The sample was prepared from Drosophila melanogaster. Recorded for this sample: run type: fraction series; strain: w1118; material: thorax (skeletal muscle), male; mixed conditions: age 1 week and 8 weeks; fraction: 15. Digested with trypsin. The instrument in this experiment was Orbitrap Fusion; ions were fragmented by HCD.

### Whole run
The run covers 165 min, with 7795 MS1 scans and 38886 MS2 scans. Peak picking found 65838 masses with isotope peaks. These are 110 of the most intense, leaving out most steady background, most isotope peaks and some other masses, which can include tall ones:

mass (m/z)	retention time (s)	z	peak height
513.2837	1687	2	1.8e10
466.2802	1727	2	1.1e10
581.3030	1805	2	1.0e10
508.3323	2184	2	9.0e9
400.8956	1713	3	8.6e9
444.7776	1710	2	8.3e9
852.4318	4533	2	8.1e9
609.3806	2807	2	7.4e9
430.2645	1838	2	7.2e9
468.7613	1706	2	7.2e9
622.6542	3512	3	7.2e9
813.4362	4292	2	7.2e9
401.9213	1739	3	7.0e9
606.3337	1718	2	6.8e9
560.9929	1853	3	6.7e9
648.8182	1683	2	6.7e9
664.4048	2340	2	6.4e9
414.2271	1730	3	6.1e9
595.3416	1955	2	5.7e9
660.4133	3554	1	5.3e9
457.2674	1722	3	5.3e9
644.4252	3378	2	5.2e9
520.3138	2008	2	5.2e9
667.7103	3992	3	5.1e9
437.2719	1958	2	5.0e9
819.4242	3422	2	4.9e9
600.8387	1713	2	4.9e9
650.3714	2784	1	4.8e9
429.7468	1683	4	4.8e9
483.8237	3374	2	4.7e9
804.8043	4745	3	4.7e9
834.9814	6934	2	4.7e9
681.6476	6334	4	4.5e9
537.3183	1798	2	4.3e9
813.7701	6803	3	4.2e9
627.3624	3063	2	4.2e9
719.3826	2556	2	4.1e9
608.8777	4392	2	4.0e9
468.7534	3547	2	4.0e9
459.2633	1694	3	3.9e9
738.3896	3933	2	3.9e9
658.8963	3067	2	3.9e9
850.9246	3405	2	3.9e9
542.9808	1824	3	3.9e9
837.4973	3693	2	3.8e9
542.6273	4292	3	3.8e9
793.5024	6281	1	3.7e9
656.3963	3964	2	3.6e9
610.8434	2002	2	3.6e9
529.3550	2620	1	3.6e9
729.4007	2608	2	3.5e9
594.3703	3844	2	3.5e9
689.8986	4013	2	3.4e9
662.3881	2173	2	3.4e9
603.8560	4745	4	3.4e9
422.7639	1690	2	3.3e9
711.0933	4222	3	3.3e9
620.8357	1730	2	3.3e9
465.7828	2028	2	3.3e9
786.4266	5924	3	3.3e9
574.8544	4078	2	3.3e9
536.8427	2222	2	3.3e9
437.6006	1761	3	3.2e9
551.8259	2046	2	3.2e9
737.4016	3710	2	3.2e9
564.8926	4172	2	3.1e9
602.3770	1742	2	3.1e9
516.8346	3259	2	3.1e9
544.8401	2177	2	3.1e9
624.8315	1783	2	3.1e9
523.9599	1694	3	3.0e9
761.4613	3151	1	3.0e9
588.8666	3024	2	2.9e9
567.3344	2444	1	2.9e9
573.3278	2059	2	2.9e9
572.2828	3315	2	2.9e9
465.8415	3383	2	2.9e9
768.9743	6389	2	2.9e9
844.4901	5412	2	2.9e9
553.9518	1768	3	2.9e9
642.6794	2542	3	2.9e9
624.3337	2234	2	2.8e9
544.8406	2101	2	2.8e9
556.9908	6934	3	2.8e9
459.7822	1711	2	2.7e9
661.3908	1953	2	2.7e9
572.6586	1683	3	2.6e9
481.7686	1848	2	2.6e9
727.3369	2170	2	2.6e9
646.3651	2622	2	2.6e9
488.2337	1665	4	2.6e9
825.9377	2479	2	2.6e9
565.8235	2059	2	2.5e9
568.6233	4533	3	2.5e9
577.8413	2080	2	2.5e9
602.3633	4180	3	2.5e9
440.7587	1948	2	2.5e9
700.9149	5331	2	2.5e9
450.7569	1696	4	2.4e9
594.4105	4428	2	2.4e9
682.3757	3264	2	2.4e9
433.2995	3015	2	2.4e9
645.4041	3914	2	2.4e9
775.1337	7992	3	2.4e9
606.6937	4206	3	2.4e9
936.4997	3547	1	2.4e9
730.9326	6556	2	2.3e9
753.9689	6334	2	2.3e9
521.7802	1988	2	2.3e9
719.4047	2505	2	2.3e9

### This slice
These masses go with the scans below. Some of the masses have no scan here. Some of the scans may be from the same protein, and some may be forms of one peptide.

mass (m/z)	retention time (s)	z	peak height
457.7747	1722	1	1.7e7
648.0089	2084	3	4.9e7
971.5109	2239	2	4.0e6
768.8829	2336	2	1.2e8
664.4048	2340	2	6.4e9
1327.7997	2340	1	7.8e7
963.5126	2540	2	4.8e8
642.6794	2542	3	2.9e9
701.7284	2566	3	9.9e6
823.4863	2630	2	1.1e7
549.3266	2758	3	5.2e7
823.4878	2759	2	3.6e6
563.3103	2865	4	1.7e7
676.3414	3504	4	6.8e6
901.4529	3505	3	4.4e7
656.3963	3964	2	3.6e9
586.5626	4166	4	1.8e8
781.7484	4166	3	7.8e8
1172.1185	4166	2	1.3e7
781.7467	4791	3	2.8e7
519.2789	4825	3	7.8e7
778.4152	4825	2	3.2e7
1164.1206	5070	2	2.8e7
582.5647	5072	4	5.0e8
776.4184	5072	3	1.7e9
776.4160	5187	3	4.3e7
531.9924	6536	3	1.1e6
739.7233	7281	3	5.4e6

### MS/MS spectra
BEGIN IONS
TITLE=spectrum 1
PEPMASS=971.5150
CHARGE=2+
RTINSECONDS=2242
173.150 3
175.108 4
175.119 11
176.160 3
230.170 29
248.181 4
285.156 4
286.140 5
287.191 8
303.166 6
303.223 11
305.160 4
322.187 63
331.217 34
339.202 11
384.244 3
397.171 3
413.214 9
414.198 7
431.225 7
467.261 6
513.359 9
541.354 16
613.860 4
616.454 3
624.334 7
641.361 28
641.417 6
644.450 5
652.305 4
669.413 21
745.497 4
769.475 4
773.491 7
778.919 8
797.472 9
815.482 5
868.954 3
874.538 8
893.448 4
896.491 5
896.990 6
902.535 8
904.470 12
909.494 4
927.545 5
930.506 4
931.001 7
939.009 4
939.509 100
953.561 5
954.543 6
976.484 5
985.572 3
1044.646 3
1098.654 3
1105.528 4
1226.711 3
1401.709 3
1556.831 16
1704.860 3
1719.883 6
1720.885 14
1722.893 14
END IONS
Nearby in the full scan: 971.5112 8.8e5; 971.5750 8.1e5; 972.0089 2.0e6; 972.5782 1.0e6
Putative IDs: {"[+229.1629]-GK[+229.1629]EEM[+15.9949]LQSQDFR": "fairly high"}
Protein: Alpha-actinin, sarcomeric (Actn, P18091)
Peak identities:
- y1, 175.119
- y2, 322.187
- y5, 652.305
- y7, 893.448
- b1, 287.191
- b2, 644.450
- b3, 773.491
- b4, 902.535
- y2-NH3, 305.160
- y8-CH4SO, 976.484
- y9-CH4SO, 1105.528
- b5-CH4SO, 985.572
- b6-CH4SO, 1098.654
- b7-CH4SO, 1226.711
- b10-CH4SO, 1556.831
- a2, 616.454
- a3, 745.497
- a4, 874.538
- prec-CH4SO(2+), 939.509
- cleaved tag, 230.170

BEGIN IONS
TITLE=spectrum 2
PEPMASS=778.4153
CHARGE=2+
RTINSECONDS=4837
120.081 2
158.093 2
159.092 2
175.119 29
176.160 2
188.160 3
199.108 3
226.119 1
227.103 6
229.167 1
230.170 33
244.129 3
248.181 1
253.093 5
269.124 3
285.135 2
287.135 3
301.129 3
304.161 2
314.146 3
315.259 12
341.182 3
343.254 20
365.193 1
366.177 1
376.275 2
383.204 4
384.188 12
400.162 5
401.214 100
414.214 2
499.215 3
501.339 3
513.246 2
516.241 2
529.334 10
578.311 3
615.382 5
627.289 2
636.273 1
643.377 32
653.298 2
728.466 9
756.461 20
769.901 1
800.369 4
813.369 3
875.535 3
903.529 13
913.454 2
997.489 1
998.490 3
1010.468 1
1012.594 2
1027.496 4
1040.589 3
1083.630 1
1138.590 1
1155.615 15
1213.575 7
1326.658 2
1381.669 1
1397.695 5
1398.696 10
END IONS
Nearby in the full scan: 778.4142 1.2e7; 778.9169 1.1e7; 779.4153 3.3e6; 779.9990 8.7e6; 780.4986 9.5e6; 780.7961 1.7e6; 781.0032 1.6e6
Putative IDs: {"[+229.1629]-LWNIFHDPER": "high"}
Protein: RH46018p (Ar2, Q8SXE8)
Peak identities:
- y1, 175.119
- y2, 304.161
- y3, 401.214
- y4, 516.241
- y5, 653.298
- y6, 800.369
- y7, 913.454
- y8, 1027.496
- y9, 1213.575
- b1, 343.254
- b2, 529.334
- b3, 643.377
- b4, 756.461
- b5, 903.529
- b6, 1040.589
- b7, 1155.615
- b7(2+), 578.311
- y1-NH3, 158.093
- y2-NH3, 287.135
- y3-H2O, 383.204
- y3-NH3, 384.188
- y4-NH3, 499.215
- y5-NH3, 636.273
- y8-NH3, 1010.468
- b7-NH3, 1138.590
- a1, 315.259
- a2, 501.339
- a3, 615.382
- a4, 728.466
- a5, 875.535
- a6, 1012.594
- prec-NH3(2+), 769.901
- internal-PE-CO, 199.108
- internal-PE, 227.103
- internal-HD, 253.093
- internal-FH, 285.135
- internal-WN, 301.129
- internal-FHD, 400.162
- internal-WNI, 414.214
- internal-IFHD, 513.246
- imm F, 120.081
- imm W, 159.092
- cleaved tag, 230.170

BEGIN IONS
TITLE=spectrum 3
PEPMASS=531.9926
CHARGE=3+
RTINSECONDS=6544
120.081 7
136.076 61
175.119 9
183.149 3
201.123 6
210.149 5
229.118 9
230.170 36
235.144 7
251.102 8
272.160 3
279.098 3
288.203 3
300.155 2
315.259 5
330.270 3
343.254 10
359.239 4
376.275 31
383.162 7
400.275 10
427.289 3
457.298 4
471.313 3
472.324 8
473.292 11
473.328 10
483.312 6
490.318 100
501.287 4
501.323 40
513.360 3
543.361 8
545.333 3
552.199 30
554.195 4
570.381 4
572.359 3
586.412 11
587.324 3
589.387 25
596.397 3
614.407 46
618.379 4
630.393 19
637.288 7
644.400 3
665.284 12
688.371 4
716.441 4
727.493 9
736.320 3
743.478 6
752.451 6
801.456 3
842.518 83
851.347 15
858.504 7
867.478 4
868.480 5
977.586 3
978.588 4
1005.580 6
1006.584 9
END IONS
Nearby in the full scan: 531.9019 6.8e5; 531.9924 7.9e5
Putative IDs: {"[+229.1629]-LGTILDYVNK[+229.1629]": "high"}
Protein: Probable lysine-specific demethylase 4B (Kdm4B, Q9V6L0)
Peak identities:
- y1, 376.275
- y2, 490.318
- y3, 589.387
- y4, 752.451
- y5, 867.478
- b1, 343.254
- b2, 400.275
- b3, 501.323
- b4, 614.407
- b5, 727.493
- b6, 842.518
- b7, 1005.580
- y2-NH3, 473.292
- y3-NH3, 572.359
- b3-H2O, 483.312
- b4-H2O, 596.397
- a1, 315.259
- a3, 473.328
- a4, 586.412
- a7, 977.586
- internal-LD-CO, 201.123
- internal-LD, 229.118
- internal-DY-CO, 251.102
- internal-GTI, 272.160
- internal-DY, 279.098
- imm Y, 136.076
- cleaved tag, 230.170

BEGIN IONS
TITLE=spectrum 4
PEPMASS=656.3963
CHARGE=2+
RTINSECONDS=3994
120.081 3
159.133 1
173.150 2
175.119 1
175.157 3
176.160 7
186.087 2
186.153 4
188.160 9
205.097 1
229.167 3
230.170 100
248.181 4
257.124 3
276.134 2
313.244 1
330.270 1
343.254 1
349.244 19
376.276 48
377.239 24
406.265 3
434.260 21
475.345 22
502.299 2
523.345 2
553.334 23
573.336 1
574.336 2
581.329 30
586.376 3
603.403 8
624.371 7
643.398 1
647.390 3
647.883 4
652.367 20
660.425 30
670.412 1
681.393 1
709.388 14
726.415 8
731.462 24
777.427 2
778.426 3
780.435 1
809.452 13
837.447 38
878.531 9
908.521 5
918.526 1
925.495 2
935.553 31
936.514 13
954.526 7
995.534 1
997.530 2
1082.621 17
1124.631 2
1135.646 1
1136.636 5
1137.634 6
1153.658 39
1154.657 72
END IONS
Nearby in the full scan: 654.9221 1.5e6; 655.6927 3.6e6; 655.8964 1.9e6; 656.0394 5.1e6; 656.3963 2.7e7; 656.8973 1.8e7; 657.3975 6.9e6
Putative IDs: {"[+229.1629]-FQFGVAGK[+229.1629]": "very low"}
Protein: Protein meiotic P26 (mei-P26, M9PH32), if the peptide is right
Peak identities:
- y1, 376.276
- y4, 603.403
- y5, 660.425
- y7, 935.553
- b1, 377.239
- b3, 652.367
- b4, 709.388
- b7, 936.514
- y4-NH3, 586.376
- y5-NH3, 643.398
- y7-NH3, 918.526
- a1, 349.244
- a3, 624.371
- a4, 681.393
- a7, 908.521
- prec-H2O(2+), 647.390
- prec-NH3(2+), 647.883
- imm F, 120.081
- cleaved tag, 230.170

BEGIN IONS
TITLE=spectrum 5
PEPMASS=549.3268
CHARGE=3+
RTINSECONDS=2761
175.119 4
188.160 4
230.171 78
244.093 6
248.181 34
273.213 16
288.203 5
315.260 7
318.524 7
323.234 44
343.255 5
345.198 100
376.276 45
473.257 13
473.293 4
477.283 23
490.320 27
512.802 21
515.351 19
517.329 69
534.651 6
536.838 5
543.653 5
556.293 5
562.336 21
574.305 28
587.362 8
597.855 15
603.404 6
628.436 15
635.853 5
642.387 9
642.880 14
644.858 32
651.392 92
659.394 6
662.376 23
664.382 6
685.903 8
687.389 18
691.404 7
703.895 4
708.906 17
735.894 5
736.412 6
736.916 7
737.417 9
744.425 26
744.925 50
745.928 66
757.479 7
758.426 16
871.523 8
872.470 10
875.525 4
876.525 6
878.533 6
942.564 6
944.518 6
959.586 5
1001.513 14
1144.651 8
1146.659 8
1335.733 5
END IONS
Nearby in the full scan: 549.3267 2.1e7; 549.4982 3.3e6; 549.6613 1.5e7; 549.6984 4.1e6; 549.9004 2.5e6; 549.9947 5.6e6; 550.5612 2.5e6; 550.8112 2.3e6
Putative IDs: {"[+229.1629]-DQTLANELRK[+229.1629]": "high"}
Protein: Alpha-actinin, sarcomeric (Actn, P18091)
Peak identities:
- y1, 376.276
- y3(2+), 323.234
- y6, 959.586
- y7(2+), 536.838
- y8(2+), 587.362
- y9(2+), 651.392
- b1, 345.198
- b2, 473.257
- b3, 574.305
- b4, 687.389
- b5, 758.426
- b6, 872.470
- b7, 1001.513
- b9(2+), 635.853
- y2-NH3, 515.351
- y3-NH3, 628.436
- y4-NH3, 757.479
- y5-NH3, 871.523
- y6-NH3, 942.564
- y9-H2O(2+), 642.387
- y9-NH3(2+), 642.880
- b3-H2O, 556.293
- a4, 659.394
- prec-NH3(3+), 543.653
- internal-NE, 244.093
- cleaved tag, 230.171

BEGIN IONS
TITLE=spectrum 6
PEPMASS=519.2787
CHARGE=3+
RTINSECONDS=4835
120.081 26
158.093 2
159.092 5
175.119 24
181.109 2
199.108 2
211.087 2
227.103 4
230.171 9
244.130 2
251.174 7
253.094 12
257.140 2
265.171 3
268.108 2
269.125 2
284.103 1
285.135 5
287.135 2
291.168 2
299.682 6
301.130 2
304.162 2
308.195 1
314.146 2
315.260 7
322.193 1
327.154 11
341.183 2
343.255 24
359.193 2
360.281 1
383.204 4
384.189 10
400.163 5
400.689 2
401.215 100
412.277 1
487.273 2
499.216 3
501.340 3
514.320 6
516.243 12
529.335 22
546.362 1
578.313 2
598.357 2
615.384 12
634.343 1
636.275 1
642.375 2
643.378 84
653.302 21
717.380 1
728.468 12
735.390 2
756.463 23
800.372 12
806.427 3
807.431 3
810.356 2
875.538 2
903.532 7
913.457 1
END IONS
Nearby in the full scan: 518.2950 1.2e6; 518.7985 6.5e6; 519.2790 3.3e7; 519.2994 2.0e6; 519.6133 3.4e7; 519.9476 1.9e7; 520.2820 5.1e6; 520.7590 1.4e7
Same neutral mass as scan 2, in a different charge state and at about the same time. Recurring here: that scan's b7(2+), y1, y2, y3, y4, y5, y6 and y7.
Putative IDs: {"[+229.1629]-LWNIFHDPER": "high"}
Protein: RH46018p (Ar2, Q8SXE8)
Peak identities:
- y1, 175.119
- y2, 304.162
- y3, 401.215
- y4, 516.243
- y5, 653.302
- y5(2+), 327.154
- y6, 800.372
- y6(2+), 400.689
- y7, 913.457
- b1, 343.255
- b2, 529.335
- b3, 643.378
- b4, 756.463
- b5, 903.532
- b7(2+), 578.313
- y1-NH3, 158.093
- y2-NH3, 287.135
- y3-H2O, 383.204
- y3-NH3, 384.189
- y4-NH3, 499.216
- y5-NH3, 636.275
- a1, 315.260
- a2, 501.340
- a3, 615.384
- a4, 728.468
- a5, 875.538
- internal-PE-CO, 199.108
- internal-PE, 227.103
- internal-HD, 253.094
- internal-FH-CO, 257.140
- internal-FH, 285.135
- internal-WN, 301.130
- internal-FHD, 400.163
- imm F, 120.081
- imm W, 159.092
- cleaved tag, 230.171

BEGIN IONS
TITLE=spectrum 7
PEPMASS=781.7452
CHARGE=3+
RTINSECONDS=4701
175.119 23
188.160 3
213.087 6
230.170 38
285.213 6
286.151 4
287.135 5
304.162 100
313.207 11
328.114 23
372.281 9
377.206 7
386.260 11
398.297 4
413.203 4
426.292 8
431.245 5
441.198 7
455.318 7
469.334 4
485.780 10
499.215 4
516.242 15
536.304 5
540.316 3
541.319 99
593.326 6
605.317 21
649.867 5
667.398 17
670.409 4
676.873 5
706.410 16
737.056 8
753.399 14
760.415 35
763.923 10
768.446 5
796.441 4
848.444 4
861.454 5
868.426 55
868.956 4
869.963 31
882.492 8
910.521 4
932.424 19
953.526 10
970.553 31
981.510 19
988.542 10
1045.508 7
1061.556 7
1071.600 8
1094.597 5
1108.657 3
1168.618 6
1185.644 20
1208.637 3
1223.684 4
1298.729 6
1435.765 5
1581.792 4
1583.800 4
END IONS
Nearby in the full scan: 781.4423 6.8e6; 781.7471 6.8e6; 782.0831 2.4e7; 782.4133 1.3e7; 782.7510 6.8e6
Putative IDs: {"[+229.1629]-M[+15.9949]LDPDDLINTPK[+229.1629]PDER": "high"}
Protein: Alpha-actinin, sarcomeric (Actn, P18091)
Peak identities:
- y1, 175.119
- y2, 304.162
- y4, 516.242
- y6, 970.553
- y6(2+), 485.780
- y7, 1071.600
- y7(2+), 536.304
- y8, 1185.644
- y8(2+), 593.326
- y9, 1298.729
- y9(2+), 649.867
- y10(2+), 706.410
- y11(2+), 763.923
- y13(2+), 869.963
- b1, 377.206
- b3, 605.317
- b6, 932.424
- b7, 1045.508
- y2-H2O, 286.151
- y2-NH3, 287.135
- y4-NH3, 499.215
- y6-NH3, 953.526
- y8-NH3, 1168.618
- y13-NH3(2+), 861.454
- b2-CH4SO, 426.292
- b3-CH4SO, 541.319
- b5-CH4SO, 753.399
- b6-CH4SO, 868.426
- b7-CH4SO, 981.510
- b8-CH4SO, 1094.597
- b9-CH4SO, 1208.637
- prec-CH4SO(3+), 760.415
- internal-DP, 213.087
- internal-DPD, 328.114
- internal-LDPD, 441.198
- internal-PK[+229.1629], 455.318
- internal-PK[+229.1629]PD, 667.398
- internal-NTPK[+229.1629], 670.409
- internal-PK[+229.1629]PDE, 796.441
- cleaved tag, 230.170

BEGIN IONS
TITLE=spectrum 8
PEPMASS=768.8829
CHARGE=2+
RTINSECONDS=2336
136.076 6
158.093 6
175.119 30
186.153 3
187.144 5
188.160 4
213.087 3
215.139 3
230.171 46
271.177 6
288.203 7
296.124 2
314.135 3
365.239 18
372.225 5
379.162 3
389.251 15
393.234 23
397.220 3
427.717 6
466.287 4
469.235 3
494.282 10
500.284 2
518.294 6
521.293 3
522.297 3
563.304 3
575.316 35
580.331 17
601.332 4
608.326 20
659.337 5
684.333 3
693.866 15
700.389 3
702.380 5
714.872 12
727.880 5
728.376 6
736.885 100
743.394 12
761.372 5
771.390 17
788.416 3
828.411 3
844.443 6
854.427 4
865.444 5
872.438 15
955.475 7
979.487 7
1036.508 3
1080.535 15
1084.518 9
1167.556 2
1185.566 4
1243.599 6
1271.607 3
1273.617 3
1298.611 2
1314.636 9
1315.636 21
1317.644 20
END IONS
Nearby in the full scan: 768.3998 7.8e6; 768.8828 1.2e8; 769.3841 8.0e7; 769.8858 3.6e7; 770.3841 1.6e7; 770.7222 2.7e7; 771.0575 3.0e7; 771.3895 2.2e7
Putative IDs: {"[+229.1629]-YTNYTM[+15.9949]ETLR": "high"}
Protein: Alpha-actinin, sarcomeric (Actn, P18091)
Peak identities:
- y1, 175.119
- y2, 288.203
- y3, 389.251
- y4, 518.294
- b1, 393.234
- b2, 494.282
- b3, 608.326
- b4, 771.390
- b5, 872.438
- y1-NH3, 158.093
- y2-NH3, 271.177
- y3-NH3, 372.225
- y4-H2O, 500.284
- y5-CH4SO, 601.332
- y6-CH4SO, 702.380
- y7-CH4SO, 865.444
- y8-CH4SO, 979.487
- y9-CH4SO, 1080.535
- b5-H2O, 854.427
- b6-CH4SO, 955.475
- b7-CH4SO, 1084.518
- b8-CH4SO, 1185.566
- a1, 365.239
- a2, 466.287
- a3, 580.331
- a4, 743.394
- a5, 844.443
- prec-CH4SO(2+), 736.885
- internal-TNY, 379.162
- imm Y, 136.076
- cleaved tag, 230.171

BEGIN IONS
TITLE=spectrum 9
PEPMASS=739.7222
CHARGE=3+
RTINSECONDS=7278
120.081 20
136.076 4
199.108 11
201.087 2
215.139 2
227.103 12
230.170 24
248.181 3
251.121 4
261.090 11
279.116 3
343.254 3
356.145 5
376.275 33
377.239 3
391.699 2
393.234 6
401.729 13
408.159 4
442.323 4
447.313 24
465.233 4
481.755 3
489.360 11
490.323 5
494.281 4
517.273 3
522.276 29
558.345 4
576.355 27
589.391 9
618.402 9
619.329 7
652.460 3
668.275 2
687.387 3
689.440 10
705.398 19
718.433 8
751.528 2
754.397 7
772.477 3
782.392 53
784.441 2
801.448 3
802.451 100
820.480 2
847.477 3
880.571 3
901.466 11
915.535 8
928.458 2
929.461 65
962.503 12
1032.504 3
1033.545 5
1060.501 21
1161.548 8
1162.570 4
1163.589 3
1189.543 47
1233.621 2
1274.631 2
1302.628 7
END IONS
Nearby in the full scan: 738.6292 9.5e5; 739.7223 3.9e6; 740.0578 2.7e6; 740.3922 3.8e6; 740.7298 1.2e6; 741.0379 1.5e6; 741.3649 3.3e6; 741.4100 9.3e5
Putative IDs: {"[+229.1629]-YEPYFMEILPEEAK[+229.1629]": "high"}
Protein: Bifunctional lysine-specific demethylase and histidyl-hydroxylase NO66 (NO66, Q7K4H4)
Peak identities:
- y1, 376.275
- y2, 447.313
- y3, 576.355
- y4, 705.398
- y5, 802.451
- y5(2+), 401.729
- y6, 915.535
- b1, 393.234
- b2, 522.276
- b3, 619.329
- b4, 782.392
- b5, 929.461
- b6, 1060.501
- b7, 1189.543
- b8, 1302.628
- y3-H2O, 558.345
- y4-H2O, 687.387
- y5-H2O, 784.441
- a2, 494.281
- a4, 754.397
- a5, 901.466
- a6, 1032.504
- a7, 1161.548
- a8, 1274.631
- internal-EP-CO, 199.108
- internal-EA, 201.087
- internal-EP, 227.103
- internal-FM-CO, 251.121
- internal-ME, 261.090
- internal-FM, 279.116
- internal-PEE, 356.145
- internal-FME, 408.159
- internal-PYFME, 668.275
- imm F, 120.081
- imm Y, 136.076
- cleaved tag, 230.170

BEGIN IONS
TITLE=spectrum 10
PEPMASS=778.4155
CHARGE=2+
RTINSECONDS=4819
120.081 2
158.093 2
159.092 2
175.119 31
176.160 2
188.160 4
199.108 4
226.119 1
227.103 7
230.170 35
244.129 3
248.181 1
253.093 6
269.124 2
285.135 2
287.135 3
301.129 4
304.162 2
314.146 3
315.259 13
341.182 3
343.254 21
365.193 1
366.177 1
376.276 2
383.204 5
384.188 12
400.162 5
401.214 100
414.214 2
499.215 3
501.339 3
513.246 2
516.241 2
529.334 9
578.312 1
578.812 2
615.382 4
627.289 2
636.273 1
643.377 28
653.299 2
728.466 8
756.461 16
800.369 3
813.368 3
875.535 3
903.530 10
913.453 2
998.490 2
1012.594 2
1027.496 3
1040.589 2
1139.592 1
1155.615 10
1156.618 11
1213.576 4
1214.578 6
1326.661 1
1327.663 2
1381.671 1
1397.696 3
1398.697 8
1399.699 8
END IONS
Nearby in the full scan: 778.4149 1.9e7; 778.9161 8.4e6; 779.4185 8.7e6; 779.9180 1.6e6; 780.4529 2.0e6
The same precursor as scan 2 and at about the same time. The peaks in common include scan 2's y2, y3, y4, y5, y6, y7, y8 and y9.
Putative IDs: {"[+229.1629]-LWNIFHDPER": "high"}
Protein: RH46018p (Ar2, Q8SXE8)
Peak identities:
- y1, 175.119
- y2, 304.162
- y3, 401.214
- y4, 516.241
- y5, 653.299
- y6, 800.369
- y7, 913.453
- y8, 1027.496
- y9, 1213.576
- b1, 343.254
- b2, 529.334
- b3, 643.377
- b4, 756.461
- b5, 903.530
- b6, 1040.589
- b7, 1155.615
- b7(2+), 578.312
- y1-NH3, 158.093
- y2-NH3, 287.135
- y3-H2O, 383.204
- y3-NH3, 384.188
- y4-NH3, 499.215
- y5-NH3, 636.273
- a1, 315.259
- a2, 501.339
- a3, 615.382
- a4, 728.466
- a5, 875.535
- a6, 1012.594
- internal-PE-CO, 199.108
- internal-PE, 227.103
- internal-HD, 253.093
- internal-FH, 285.135
- internal-WN, 301.129
- internal-FHD, 400.162
- internal-WNI, 414.214
- internal-IFHD, 513.246
- imm F, 120.081
- imm W, 159.092
- cleaved tag, 230.170
- b7(2+) isotope, 578.812
- b7 isotope, 1156.618
- y9 isotope, 1214.578

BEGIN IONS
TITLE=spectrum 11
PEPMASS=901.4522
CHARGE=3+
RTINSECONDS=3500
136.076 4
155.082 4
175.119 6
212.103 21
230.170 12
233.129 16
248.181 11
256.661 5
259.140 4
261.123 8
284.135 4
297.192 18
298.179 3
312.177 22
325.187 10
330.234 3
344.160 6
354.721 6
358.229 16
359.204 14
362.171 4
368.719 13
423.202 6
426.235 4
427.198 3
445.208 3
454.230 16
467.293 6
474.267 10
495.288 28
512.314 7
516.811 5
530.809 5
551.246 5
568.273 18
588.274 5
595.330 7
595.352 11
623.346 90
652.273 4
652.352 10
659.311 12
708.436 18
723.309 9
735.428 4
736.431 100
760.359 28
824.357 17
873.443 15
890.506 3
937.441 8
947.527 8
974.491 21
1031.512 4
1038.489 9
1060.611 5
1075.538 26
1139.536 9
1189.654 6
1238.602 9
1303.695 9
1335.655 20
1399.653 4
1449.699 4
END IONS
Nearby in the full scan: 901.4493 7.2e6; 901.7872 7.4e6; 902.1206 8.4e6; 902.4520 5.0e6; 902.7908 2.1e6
Putative IDs: {"[+229.1629]-QHQIPGGLENPYTTLTANDM[+15.9949]TR": "high"}
Protein: Alpha-actinin, sarcomeric (Actn, P18091)
Peak identities:
- y1, 175.119
- y3, 423.202
- y3(2+), 212.103
- y5, 652.273
- y6, 723.309
- y7, 824.357
- y8, 937.441
- y9, 1038.489
- y10, 1139.536
- y12, 1399.653
- b1, 358.229
- b2, 495.288
- b3, 623.346
- b3(2+), 312.177
- b4, 736.431
- b4(2+), 368.719
- b6, 890.506
- b7, 947.527
- b7(2+), 474.267
- b8, 1060.611
- b8(2+), 530.809
- b9, 1189.654
- b9(2+), 595.330
- b10, 1303.695
- b10(2+), 652.352
- y2-NH3, 259.140
- y3-CH4SO, 359.204
- y5-CH4SO, 588.274
- y6-CH4SO, 659.311
- y7-CH4SO, 760.359
- y8-CH4SO, 873.443
- y9-CH4SO, 974.491
- y10-CH4SO, 1075.538
- y11-CH4SO, 1238.602
- y12-CH4SO, 1335.655
- y13-CH4SO, 1449.699
- a1, 330.234
- a2, 467.293
- a3, 595.352
- a4, 708.436
- internal-PG, 155.082
- internal-PY-CO, 233.129
- internal-PY, 261.123
- internal-IPGG, 325.187
- internal-PYT-H2O, 344.160
- internal-PYT, 362.171
- internal-LENP, 454.230
- internal-PGGLEN, 568.273
- imm Y, 136.076
- cleaved tag, 230.170

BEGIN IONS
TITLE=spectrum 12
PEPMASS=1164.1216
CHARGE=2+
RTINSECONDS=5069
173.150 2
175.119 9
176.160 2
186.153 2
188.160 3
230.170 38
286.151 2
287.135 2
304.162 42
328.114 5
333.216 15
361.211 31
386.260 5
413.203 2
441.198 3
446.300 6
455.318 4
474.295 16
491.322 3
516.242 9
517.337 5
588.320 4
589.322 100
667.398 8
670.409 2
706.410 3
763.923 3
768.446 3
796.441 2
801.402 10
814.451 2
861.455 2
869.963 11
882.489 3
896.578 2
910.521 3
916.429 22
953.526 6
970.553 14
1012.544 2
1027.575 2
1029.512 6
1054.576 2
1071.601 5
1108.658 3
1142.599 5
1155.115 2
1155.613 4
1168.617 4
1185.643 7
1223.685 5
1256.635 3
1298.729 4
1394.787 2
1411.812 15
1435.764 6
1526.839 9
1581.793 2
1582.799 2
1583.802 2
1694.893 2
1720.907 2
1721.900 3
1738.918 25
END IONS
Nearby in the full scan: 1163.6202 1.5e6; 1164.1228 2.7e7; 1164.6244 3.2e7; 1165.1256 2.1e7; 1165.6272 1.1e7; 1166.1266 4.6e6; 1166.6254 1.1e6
Against scan 7, the neutral mass is about 15.99 Da lighter. The peaks in common include that scan's y4, y6, y7, y8, y9, y10(2+), y11(2+) and y13(2+). Moved by the same mass: that scan's b1 to 361.211, b3 to 589.322, b6 to 916.429, b7 to 1029.512.
Putative IDs: {"[+229.1629]-MLDPDDLINTPK[+229.1629]PDER": "high"}
Protein: Alpha-actinin, sarcomeric (Actn, P18091)
Peak identities:
- y1, 175.119
- y2, 304.162
- y4, 516.242
- y6, 970.553
- y7, 1071.601
- y8, 1185.643
- y9, 1298.729
- y10, 1411.812
- y10(2+), 706.410
- y11, 1526.839
- y11(2+), 763.923
- y13, 1738.918
- y13(2+), 869.963
- b1, 361.211
- b2, 474.295
- b3, 589.322
- b5, 801.402
- b6, 916.429
- b7, 1029.512
- b8, 1142.599
- b9, 1256.635
- b14(2+), 1012.544
- y2-H2O, 286.151
- y2-NH3, 287.135
- y6-NH3, 953.526
- y7-NH3, 1054.576
- y8-NH3, 1168.617
- y10-NH3, 1394.787
- y13-H2O, 1720.907
- y13-NH3, 1721.900
- y13-NH3(2+), 861.455
- a1, 333.216
- a2, 446.300
- prec-H2O(2+), 1155.115
- prec-NH3(2+), 1155.613
- internal-DPD, 328.114
- internal-LDPD, 441.198
- internal-PK[+229.1629], 455.318
- internal-PK[+229.1629]PD, 667.398
- internal-NTPK[+229.1629], 670.409
- internal-PK[+229.1629]PDE, 796.441
- cleaved tag, 230.170

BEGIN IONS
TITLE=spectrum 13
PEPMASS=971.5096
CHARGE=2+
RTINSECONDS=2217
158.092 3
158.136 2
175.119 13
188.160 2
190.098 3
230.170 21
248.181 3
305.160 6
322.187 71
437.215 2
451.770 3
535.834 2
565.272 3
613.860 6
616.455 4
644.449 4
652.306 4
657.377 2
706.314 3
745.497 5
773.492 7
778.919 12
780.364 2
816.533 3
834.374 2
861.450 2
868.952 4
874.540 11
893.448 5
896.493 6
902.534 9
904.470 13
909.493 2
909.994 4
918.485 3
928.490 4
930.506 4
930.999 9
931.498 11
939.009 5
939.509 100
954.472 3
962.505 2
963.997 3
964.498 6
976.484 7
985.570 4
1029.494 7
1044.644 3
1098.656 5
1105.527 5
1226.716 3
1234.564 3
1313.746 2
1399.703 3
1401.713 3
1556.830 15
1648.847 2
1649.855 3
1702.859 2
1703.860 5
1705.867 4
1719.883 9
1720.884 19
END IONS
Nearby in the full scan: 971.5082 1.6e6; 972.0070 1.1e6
The same precursor as scan 1 and at about the same time. Shared peaks include that scan's b2, b3, b4, y1, y2, y5 and y7.
Putative IDs: {"[+229.1629]-GK[+229.1629]EEM[+15.9949]LQSQDFR": "high"}
Protein: Alpha-actinin, sarcomeric (Actn, P18091)
Peak identities:
- y1, 175.119
- y2, 322.187
- y3, 437.215
- y4, 565.272
- y5, 652.306
- y6, 780.364
- y7, 893.448
- b2, 644.449
- b3, 773.492
- b4, 902.534
- y1-NH3, 158.092
- y2-NH3, 305.160
- y8-CH4SO, 976.484
- y9-CH4SO, 1105.527
- y10-CH4SO, 1234.564
- b5-CH4SO, 985.570
- b6-CH4SO, 1098.656
- b7-CH4SO, 1226.716
- b8-CH4SO, 1313.746
- b10-CH4SO, 1556.830
- a2, 616.455
- a3, 745.497
- a4, 874.540
- prec-CH4SO(2+), 939.509
- prec-H2O(2+), 962.505
- cleaved tag, 230.170

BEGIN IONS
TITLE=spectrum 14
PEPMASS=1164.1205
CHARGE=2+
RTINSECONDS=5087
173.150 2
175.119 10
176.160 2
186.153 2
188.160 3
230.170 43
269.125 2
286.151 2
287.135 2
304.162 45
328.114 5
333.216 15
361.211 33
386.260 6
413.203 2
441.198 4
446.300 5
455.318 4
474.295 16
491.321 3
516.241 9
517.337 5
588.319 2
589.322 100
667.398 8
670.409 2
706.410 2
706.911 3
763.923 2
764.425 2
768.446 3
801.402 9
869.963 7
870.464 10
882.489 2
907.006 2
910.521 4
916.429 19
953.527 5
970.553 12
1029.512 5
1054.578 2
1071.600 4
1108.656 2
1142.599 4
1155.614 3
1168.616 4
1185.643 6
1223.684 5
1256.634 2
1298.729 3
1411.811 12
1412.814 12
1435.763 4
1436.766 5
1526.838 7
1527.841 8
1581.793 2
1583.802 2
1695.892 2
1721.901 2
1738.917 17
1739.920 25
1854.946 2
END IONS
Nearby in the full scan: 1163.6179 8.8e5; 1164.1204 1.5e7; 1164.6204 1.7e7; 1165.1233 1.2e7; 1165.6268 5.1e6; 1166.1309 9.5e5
Same precursor as scan 12 and at about the same time. The peaks in common include that scan's y8, y9, y10, y10(2+), y11, y11(2+), y13 and y13(2+).
Putative IDs: {"[+229.1629]-MLDPDDLINTPK[+229.1629]PDER": "high"}
Protein: Alpha-actinin, sarcomeric (Actn, P18091)
Peak identities:
- y1, 175.119
- y2, 304.162
- y4, 516.241
- y6, 970.553
- y7, 1071.600
- y8, 1185.643
- y9, 1298.729
- y10, 1411.811
- y10(2+), 706.410
- y11, 1526.838
- y11(2+), 763.923
- y13, 1738.917
- y13(2+), 869.963
- b1, 361.211
- b2, 474.295
- b3, 589.322
- b5, 801.402
- b6, 916.429
- b7, 1029.512
- b8, 1142.599
- b9, 1256.634
- y2-H2O, 286.151
- y2-NH3, 287.135
- y6-NH3, 953.527
- y7-NH3, 1054.578
- y8-NH3, 1168.616
- y13-NH3, 1721.901
- a1, 333.216
- a2, 446.300
- prec-NH3(2+), 1155.614
- internal-DPD, 328.114
- internal-LDPD, 441.198
- internal-PK[+229.1629], 455.318
- internal-PK[+229.1629]PD, 667.398
- internal-NTPK[+229.1629], 670.409
- cleaved tag, 230.170
- y10(2+) isotope, 706.911
- y11(2+) isotope, 764.425
- y13(2+) isotope, 870.464
- y10 isotope, 1412.814
- y11 isotope, 1527.841
- y13 isotope, 1739.920

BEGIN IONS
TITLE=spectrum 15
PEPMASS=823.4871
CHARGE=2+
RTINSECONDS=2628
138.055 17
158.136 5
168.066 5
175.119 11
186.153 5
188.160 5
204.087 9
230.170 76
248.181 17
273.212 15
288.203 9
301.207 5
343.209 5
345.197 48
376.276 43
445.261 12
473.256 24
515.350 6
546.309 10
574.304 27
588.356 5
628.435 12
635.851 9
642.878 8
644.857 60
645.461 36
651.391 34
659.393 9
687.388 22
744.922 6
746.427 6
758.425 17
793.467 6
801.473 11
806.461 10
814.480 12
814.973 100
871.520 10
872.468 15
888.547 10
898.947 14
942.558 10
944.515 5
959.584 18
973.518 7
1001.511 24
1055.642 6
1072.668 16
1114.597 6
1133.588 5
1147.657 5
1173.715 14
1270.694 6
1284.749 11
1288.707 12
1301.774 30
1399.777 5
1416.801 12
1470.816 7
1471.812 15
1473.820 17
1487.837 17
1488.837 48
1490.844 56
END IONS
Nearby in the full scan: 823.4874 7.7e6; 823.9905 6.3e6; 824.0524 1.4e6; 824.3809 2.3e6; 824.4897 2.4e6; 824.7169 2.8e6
Same neutral mass as scan 5, at another charge, but 2 min earlier. The peaks in common include that scan's b4, b5, b6, b7, b9(2+), y1, y6 and y9(2+).
Putative IDs: {"[+229.1629]-DQTLANELRK[+229.1629]": "high"}
Protein: Alpha-actinin, sarcomeric (Actn, P18091)
Peak identities:
- y1, 376.276
- y3, 645.461
- y5, 888.547
- y6, 959.584
- y7, 1072.668
- y8, 1173.715
- y9, 1301.774
- y9(2+), 651.391
- b1, 345.197
- b2, 473.256
- b3, 574.304
- b4, 687.388
- b5, 758.425
- b6, 872.468
- b7, 1001.511
- b8, 1114.597
- b9, 1270.694
- b9(2+), 635.851
- y2-NH3, 515.350
- y3-NH3, 628.435
- y5-NH3, 871.520
- y6-NH3, 942.558
- y7-NH3, 1055.642
- y9-NH3, 1284.749
- y9-NH3(2+), 642.878
- a2, 445.261
- a3, 546.309
- a4, 659.393
- a7, 973.518
- prec-H2O(2+), 814.480
- prec-NH3(2+), 814.973
- cleaved tag, 230.170

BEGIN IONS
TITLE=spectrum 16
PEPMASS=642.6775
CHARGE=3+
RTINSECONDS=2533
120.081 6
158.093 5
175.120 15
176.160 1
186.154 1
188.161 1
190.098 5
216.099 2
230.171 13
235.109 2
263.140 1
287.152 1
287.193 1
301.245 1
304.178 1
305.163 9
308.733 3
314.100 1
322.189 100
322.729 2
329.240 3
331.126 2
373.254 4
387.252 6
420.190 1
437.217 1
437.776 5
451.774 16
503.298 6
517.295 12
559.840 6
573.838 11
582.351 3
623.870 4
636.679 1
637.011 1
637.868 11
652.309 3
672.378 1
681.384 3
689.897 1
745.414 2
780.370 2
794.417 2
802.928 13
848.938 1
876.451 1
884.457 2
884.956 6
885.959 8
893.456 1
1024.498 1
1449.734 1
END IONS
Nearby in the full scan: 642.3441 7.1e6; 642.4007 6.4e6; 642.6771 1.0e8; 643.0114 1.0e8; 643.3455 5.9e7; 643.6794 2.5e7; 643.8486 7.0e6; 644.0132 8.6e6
Compared with scan 13, the neutral mass is about 15.99 Da lighter. Shared peaks include scan 13's y1, y2, y3, y5, y6 and y7.
Putative IDs: {"[+229.1629]-GK[+229.1629]EEMLQSQDFR": "high"}
Protein: Alpha-actinin, sarcomeric (Actn, P18091)
Peak identities:
- y1, 175.120
- y2, 322.189
- y3, 437.217
- y5, 652.309
- y6, 780.370
- y7, 893.456
- y8, 1024.498
- b1, 287.193
- b2(2+), 322.729
- b3(2+), 387.252
- b4(2+), 451.774
- b5(2+), 517.295
- b6(2+), 573.838
- b7(2+), 637.868
- b8(2+), 681.384
- b9(2+), 745.414
- b10(2+), 802.928
- y1-NH3, 158.093
- y2-H2O, 304.178
- y2-NH3, 305.163
- y3-NH3, 420.190
- b8-H2O(2+), 672.378
- b10-NH3(2+), 794.417
- prec-H2O(3+), 636.679
- prec-NH3(3+), 637.011
- internal-QS, 216.099
- internal-SQD, 331.126
- imm F, 120.081
- cleaved tag, 230.171

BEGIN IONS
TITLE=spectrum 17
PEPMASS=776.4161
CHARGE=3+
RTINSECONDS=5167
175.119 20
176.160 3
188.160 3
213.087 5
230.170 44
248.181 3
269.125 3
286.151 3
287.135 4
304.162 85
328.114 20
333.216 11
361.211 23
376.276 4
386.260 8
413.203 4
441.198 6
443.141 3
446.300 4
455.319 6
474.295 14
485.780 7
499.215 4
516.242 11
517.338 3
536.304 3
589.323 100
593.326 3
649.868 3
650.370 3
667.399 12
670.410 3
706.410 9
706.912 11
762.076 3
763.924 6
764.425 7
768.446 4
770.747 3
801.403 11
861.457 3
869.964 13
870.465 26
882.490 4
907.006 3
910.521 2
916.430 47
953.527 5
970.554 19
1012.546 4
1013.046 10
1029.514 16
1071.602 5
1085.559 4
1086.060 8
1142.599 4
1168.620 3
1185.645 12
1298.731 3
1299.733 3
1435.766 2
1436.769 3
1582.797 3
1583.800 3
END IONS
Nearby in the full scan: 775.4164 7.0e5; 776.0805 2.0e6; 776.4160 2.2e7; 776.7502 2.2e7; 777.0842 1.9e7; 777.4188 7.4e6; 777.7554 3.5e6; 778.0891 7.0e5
The same neutral mass as scan 14, at another charge. Shared peaks include that scan's y4, y6, y7, y8, y9, y10(2+), y11(2+) and y13(2+).
Putative IDs: {"[+229.1629]-MLDPDDLINTPK[+229.1629]PDER": "high"}
Protein: Alpha-actinin, sarcomeric (Actn, P18091)
Peak identities:
- y1, 175.119
- y2, 304.162
- y4, 516.242
- y6, 970.554
- y6(2+), 485.780
- y7, 1071.602
- y7(2+), 536.304
- y8, 1185.645
- y8(2+), 593.326
- y9, 1298.731
- y9(2+), 649.868
- y10(2+), 706.410
- y11(2+), 763.924
- y13(2+), 869.964
- b1, 361.211
- b2, 474.295
- b3, 589.323
- b5, 801.403
- b6, 916.430
- b7, 1029.514
- b8, 1142.599
- b14(2+), 1012.546
- y2-H2O, 286.151
- y2-NH3, 287.135
- y4-NH3, 499.215
- y6-NH3, 953.527
- y8-NH3, 1168.620
- y13-NH3(2+), 861.457
- a1, 333.216
- a2, 446.300
- prec-NH3(3+), 770.747
- internal-DP, 213.087
- internal-DPD, 328.114
- internal-LDPD, 441.198
- internal-DPDD, 443.141
- internal-PK[+229.1629], 455.319
- internal-PK[+229.1629]PD, 667.399
- internal-NTPK[+229.1629], 670.410
- cleaved tag, 230.170
- y9(2+) isotope, 650.370
- y10(2+) isotope, 706.912
- y11(2+) isotope, 764.425
- y13(2+) isotope, 870.465
- y9 isotope, 1299.733

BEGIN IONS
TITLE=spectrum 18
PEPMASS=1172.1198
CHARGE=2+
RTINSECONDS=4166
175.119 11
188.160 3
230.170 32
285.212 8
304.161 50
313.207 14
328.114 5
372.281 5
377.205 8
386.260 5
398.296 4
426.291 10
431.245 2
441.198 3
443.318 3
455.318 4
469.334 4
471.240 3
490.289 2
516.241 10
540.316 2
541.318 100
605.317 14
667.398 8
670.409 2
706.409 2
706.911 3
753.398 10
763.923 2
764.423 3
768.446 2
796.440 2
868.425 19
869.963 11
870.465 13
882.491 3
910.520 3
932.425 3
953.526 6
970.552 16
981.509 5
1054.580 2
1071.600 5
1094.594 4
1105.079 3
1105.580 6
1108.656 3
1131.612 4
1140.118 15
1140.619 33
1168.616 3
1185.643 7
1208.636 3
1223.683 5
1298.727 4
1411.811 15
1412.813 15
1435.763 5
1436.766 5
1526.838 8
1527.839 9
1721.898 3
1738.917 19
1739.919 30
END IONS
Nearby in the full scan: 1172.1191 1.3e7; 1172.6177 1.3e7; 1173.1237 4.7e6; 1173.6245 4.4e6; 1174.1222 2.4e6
Same neutral mass as scan 7, at another charge, but 9 min earlier. The peaks in common include that scan's y4, y6, y7, y8, y9, y10(2+), y11(2+) and y13(2+).
Putative IDs: {"[+229.1629]-M[+15.9949]LDPDDLINTPK[+229.1629]PDER": "high"}
Protein: Alpha-actinin, sarcomeric (Actn, P18091)
Peak identities:
- y1, 175.119
- y2, 304.161
- y4, 516.241
- y6, 970.552
- y7, 1071.600
- y8, 1185.643
- y9, 1298.727
- y10, 1411.811
- y10(2+), 706.409
- y11, 1526.838
- y11(2+), 763.923
- y13, 1738.917
- y13(2+), 869.963
- b1, 377.205
- b2, 490.289
- b3, 605.317
- b6, 932.425
- y6-NH3, 953.526
- y7-NH3, 1054.580
- y8-NH3, 1168.616
- y13-NH3, 1721.898
- b2-CH4SO, 426.291
- b3-CH4SO, 541.318
- b5-CH4SO, 753.398
- b6-CH4SO, 868.425
- b7-CH4SO, 981.509
- b8-CH4SO, 1094.594
- b9-CH4SO, 1208.636
- prec-CH4SO(2+), 1140.118
- internal-DPD, 328.114
- internal-LDPD, 441.198
- internal-PK[+229.1629]PD, 667.398
- internal-NTPK[+229.1629], 670.409
- internal-PK[+229.1629]PDE, 796.440
- cleaved tag, 230.170
- y10(2+) isotope, 706.911
- y11(2+) isotope, 764.423
- y13(2+) isotope, 870.465
- prec-CH4SO(2+) isotope, 1140.619
- y10 isotope, 1412.813
- y11 isotope, 1527.839
- y13 isotope, 1739.919

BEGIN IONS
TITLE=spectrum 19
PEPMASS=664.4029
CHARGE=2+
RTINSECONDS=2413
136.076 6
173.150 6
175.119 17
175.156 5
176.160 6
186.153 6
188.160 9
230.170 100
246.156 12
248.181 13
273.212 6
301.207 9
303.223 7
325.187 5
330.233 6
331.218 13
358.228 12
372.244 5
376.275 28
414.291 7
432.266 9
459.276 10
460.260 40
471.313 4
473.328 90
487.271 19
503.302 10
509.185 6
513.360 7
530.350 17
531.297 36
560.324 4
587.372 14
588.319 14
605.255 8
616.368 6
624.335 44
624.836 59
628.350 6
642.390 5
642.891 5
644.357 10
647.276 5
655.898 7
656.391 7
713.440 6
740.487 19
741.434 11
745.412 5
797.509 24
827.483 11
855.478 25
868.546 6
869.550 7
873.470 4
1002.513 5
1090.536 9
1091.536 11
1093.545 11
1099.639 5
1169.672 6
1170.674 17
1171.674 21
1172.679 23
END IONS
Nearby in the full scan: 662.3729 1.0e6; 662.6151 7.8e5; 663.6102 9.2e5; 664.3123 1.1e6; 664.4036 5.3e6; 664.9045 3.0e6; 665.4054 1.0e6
Putative IDs: {"[+229.1629]-QETPLGPK[+229.1629]": "high"}
Protein: Protein meiotic P26 (mei-P26, M9PH32)
Peak identities:
- y1, 376.275
- y2, 473.328
- y3, 530.350
- y5, 740.487
- b1, 358.228
- b2, 487.271
- b3, 588.319
- b6, 855.478
- a1, 330.233
- a2, 459.276
- a3, 560.324
- a6, 827.483
- cleaved tag, 230.170

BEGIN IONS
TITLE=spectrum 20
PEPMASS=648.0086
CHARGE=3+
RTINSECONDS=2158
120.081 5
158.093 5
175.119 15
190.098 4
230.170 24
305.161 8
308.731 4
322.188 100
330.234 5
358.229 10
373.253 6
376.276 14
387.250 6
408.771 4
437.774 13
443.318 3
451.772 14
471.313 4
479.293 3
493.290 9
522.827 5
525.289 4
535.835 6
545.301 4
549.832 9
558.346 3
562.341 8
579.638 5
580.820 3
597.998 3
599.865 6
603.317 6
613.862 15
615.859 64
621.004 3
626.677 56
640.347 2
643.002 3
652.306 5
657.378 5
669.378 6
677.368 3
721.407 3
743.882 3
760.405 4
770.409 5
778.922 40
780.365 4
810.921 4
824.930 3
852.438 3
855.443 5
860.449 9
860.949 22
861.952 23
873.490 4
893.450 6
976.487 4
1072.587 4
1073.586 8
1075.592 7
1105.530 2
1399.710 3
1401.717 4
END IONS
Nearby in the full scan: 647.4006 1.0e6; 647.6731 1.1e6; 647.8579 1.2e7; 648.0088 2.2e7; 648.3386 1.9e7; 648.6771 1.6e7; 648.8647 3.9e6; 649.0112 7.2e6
Same neutral mass as scan 13, at another charge. Shared peaks include that scan's y1, y2, y5, y6 and y7.
Putative IDs: {"[+229.1629]-GK[+229.1629]EEM[+15.9949]LQSQDFR": "high"}
Protein: Alpha-actinin, sarcomeric (Actn, P18091)
Peak identities:
- y1, 175.119
- y2, 322.188
- y5, 652.306
- y6, 780.365
- y7, 893.450
- b3(2+), 387.250
- b4(2+), 451.772
- b5(2+), 525.289
- b10(2+), 810.921
- y1-NH3, 158.093
- y2-NH3, 305.161
- y8-CH4SO, 976.487
- y9-CH4SO, 1105.530
- prec-CH4SO(3+), 626.677
- imm F, 120.081
- cleaved tag, 230.170

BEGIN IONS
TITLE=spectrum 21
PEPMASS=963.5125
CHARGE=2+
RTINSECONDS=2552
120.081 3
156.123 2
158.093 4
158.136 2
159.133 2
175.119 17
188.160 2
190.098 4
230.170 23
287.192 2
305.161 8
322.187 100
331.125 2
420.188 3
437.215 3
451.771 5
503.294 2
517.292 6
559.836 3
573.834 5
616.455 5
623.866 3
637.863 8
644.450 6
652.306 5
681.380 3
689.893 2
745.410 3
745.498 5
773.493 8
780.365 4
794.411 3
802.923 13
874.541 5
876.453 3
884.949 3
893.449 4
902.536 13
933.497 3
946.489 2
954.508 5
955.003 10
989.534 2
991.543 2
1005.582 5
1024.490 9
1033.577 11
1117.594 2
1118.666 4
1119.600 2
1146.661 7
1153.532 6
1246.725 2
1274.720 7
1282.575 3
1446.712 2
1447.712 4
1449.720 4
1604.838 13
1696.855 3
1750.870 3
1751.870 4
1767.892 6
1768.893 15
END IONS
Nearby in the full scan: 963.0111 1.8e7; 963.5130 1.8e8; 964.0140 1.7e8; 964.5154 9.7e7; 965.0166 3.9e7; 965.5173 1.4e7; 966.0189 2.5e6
Same neutral mass as scan 16, in a different charge state and at about the same time. Shared peaks include that scan's b10(2+), y1, y2, y3, y5, y6, y7 and y8.
Putative IDs: {"[+229.1629]-GK[+229.1629]EEMLQSQDFR": "high"}
Protein: Alpha-actinin, sarcomeric (Actn, P18091)
Peak identities:
- y1, 175.119
- y2, 322.187
- y3, 437.215
- y5, 652.306
- y6, 780.365
- y7, 893.449
- y8, 1024.490
- y9, 1153.532
- y10, 1282.575
- b1, 287.192
- b2, 644.450
- b3, 773.493
- b4, 902.536
- b5, 1033.577
- b6, 1146.661
- b6(2+), 573.834
- b7, 1274.720
- b7(2+), 637.863
- b8(2+), 681.380
- b9(2+), 745.410
- b10, 1604.838
- b10(2+), 802.923
- b11(2+), 876.453
- y1-NH3, 158.093
- y2-NH3, 305.161
- y3-NH3, 420.188
- b10-NH3(2+), 794.411
- a2, 616.455
- a3, 745.498
- a4, 874.541
- a5, 1005.582
- a6, 1118.666
- a7, 1246.725
- prec-H2O(2+), 954.508
- prec-NH3(2+), 955.003
- internal-SQD, 331.125
- imm F, 120.081
- cleaved tag, 230.170

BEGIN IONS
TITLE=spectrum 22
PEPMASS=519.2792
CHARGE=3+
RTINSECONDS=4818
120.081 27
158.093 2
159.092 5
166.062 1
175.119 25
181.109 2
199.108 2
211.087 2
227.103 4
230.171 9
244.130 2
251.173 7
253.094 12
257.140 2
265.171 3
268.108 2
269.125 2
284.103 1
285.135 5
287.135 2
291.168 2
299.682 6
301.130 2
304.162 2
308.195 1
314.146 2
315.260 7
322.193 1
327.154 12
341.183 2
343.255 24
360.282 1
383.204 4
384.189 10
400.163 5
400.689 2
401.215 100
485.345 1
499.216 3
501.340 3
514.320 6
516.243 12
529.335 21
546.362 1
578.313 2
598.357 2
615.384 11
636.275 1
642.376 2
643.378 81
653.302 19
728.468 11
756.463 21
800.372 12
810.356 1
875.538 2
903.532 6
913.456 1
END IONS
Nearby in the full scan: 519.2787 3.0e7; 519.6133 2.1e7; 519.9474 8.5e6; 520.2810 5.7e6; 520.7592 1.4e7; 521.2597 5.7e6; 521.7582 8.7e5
Same neutral mass as scan 2, at another charge and at about the same time. Shared peaks include scan 2's b7(2+), y1, y2, y3, y4, y5, y6 and y7.
Putative IDs: {"[+229.1629]-LWNIFHDPER": "high"}
Protein: RH46018p (Ar2, Q8SXE8)
Peak identities:
- y1, 175.119
- y2, 304.162
- y3, 401.215
- y4, 516.243
- y5, 653.302
- y5(2+), 327.154
- y6, 800.372
- y6(2+), 400.689
- y7, 913.456
- b1, 343.255
- b2, 529.335
- b3, 643.378
- b4, 756.463
- b5, 903.532
- b7(2+), 578.313
- y1-NH3, 158.093
- y2-NH3, 287.135
- y3-H2O, 383.204
- y3-NH3, 384.189
- y4-NH3, 499.216
- y5-NH3, 636.275
- a1, 315.260
- a2, 501.340
- a3, 615.384
- a4, 728.468
- a5, 875.538
- internal-PE-CO, 199.108
- internal-PE, 227.103
- internal-HD, 253.094
- internal-FH-CO, 257.140
- internal-FH, 285.135
- internal-WN, 301.130
- internal-FHD, 400.163
- imm F, 120.081
- imm W, 159.092
- cleaved tag, 230.171

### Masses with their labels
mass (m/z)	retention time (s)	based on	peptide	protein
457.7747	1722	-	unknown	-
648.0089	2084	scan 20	[+229.1629]-GK[+229.1629]EEM[+15.9949]LQSQDFR	Actn
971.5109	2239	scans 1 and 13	[+229.1629]-GK[+229.1629]EEM[+15.9949]LQSQDFR	Actn
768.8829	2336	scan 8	[+229.1629]-YTNYTM[+15.9949]ETLR	Actn
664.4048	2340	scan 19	[+229.1629]-QETPLGPK[+229.1629]	mei-P26
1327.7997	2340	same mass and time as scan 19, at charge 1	[+229.1629]-QETPLGPK[+229.1629]	mei-P26
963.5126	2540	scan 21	[+229.1629]-GK[+229.1629]EEMLQSQDFR	Actn
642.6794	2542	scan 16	[+229.1629]-GK[+229.1629]EEMLQSQDFR	Actn
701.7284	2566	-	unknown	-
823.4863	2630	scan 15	[+229.1629]-DQTLANELRK[+229.1629]	Actn
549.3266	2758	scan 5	[+229.1629]-DQTLANELRK[+229.1629]	Actn
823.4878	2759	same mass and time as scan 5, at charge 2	[+229.1629]-DQTLANELRK[+229.1629]	Actn
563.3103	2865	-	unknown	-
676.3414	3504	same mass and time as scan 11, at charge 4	[+229.1629]-QHQIPGGLENPYTTLTANDM[+15.9949]TR	Actn
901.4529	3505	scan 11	[+229.1629]-QHQIPGGLENPYTTLTANDM[+15.9949]TR	Actn
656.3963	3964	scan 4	[+229.1629]-FQFGVAGK[+229.1629] (only a guess)	mei-P26, if the peptide is right
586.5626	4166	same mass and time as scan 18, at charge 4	[+229.1629]-M[+15.9949]LDPDDLINTPK[+229.1629]PDER	Actn
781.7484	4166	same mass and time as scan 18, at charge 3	[+229.1629]-M[+15.9949]LDPDDLINTPK[+229.1629]PDER	Actn
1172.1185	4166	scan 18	[+229.1629]-M[+15.9949]LDPDDLINTPK[+229.1629]PDER	Actn
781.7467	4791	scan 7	[+229.1629]-M[+15.9949]LDPDDLINTPK[+229.1629]PDER	Actn
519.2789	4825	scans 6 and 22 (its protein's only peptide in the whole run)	[+229.1629]-LWNIFHDPER	Ar2 (rests on one peptide)
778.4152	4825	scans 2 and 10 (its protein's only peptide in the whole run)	[+229.1629]-LWNIFHDPER	Ar2 (rests on one peptide)
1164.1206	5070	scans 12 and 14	[+229.1629]-MLDPDDLINTPK[+229.1629]PDER	Actn
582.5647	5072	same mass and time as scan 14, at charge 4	[+229.1629]-MLDPDDLINTPK[+229.1629]PDER	Actn
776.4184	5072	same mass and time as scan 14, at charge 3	[+229.1629]-MLDPDDLINTPK[+229.1629]PDER	Actn
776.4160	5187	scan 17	[+229.1629]-MLDPDDLINTPK[+229.1629]PDER	Actn
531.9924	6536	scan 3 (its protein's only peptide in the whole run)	[+229.1629]-LGTILDYVNK[+229.1629]	Kdm4B (rests on one peptide)
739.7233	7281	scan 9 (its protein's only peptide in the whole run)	[+229.1629]-YEPYFMEILPEEAK[+229.1629]	NO66 (rests on one peptide)

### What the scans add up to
- Scans 1, 5, 7, 8, 11, 12, 13, 14, 15, 16, 17, 18, 20 and 21: 5 peptides of Alpha-actinin, sarcomeric (Actn, P18091). These scans cover residues 224-239, 444-455, 613-634, 647-656 and 737-746 of its 924 residues.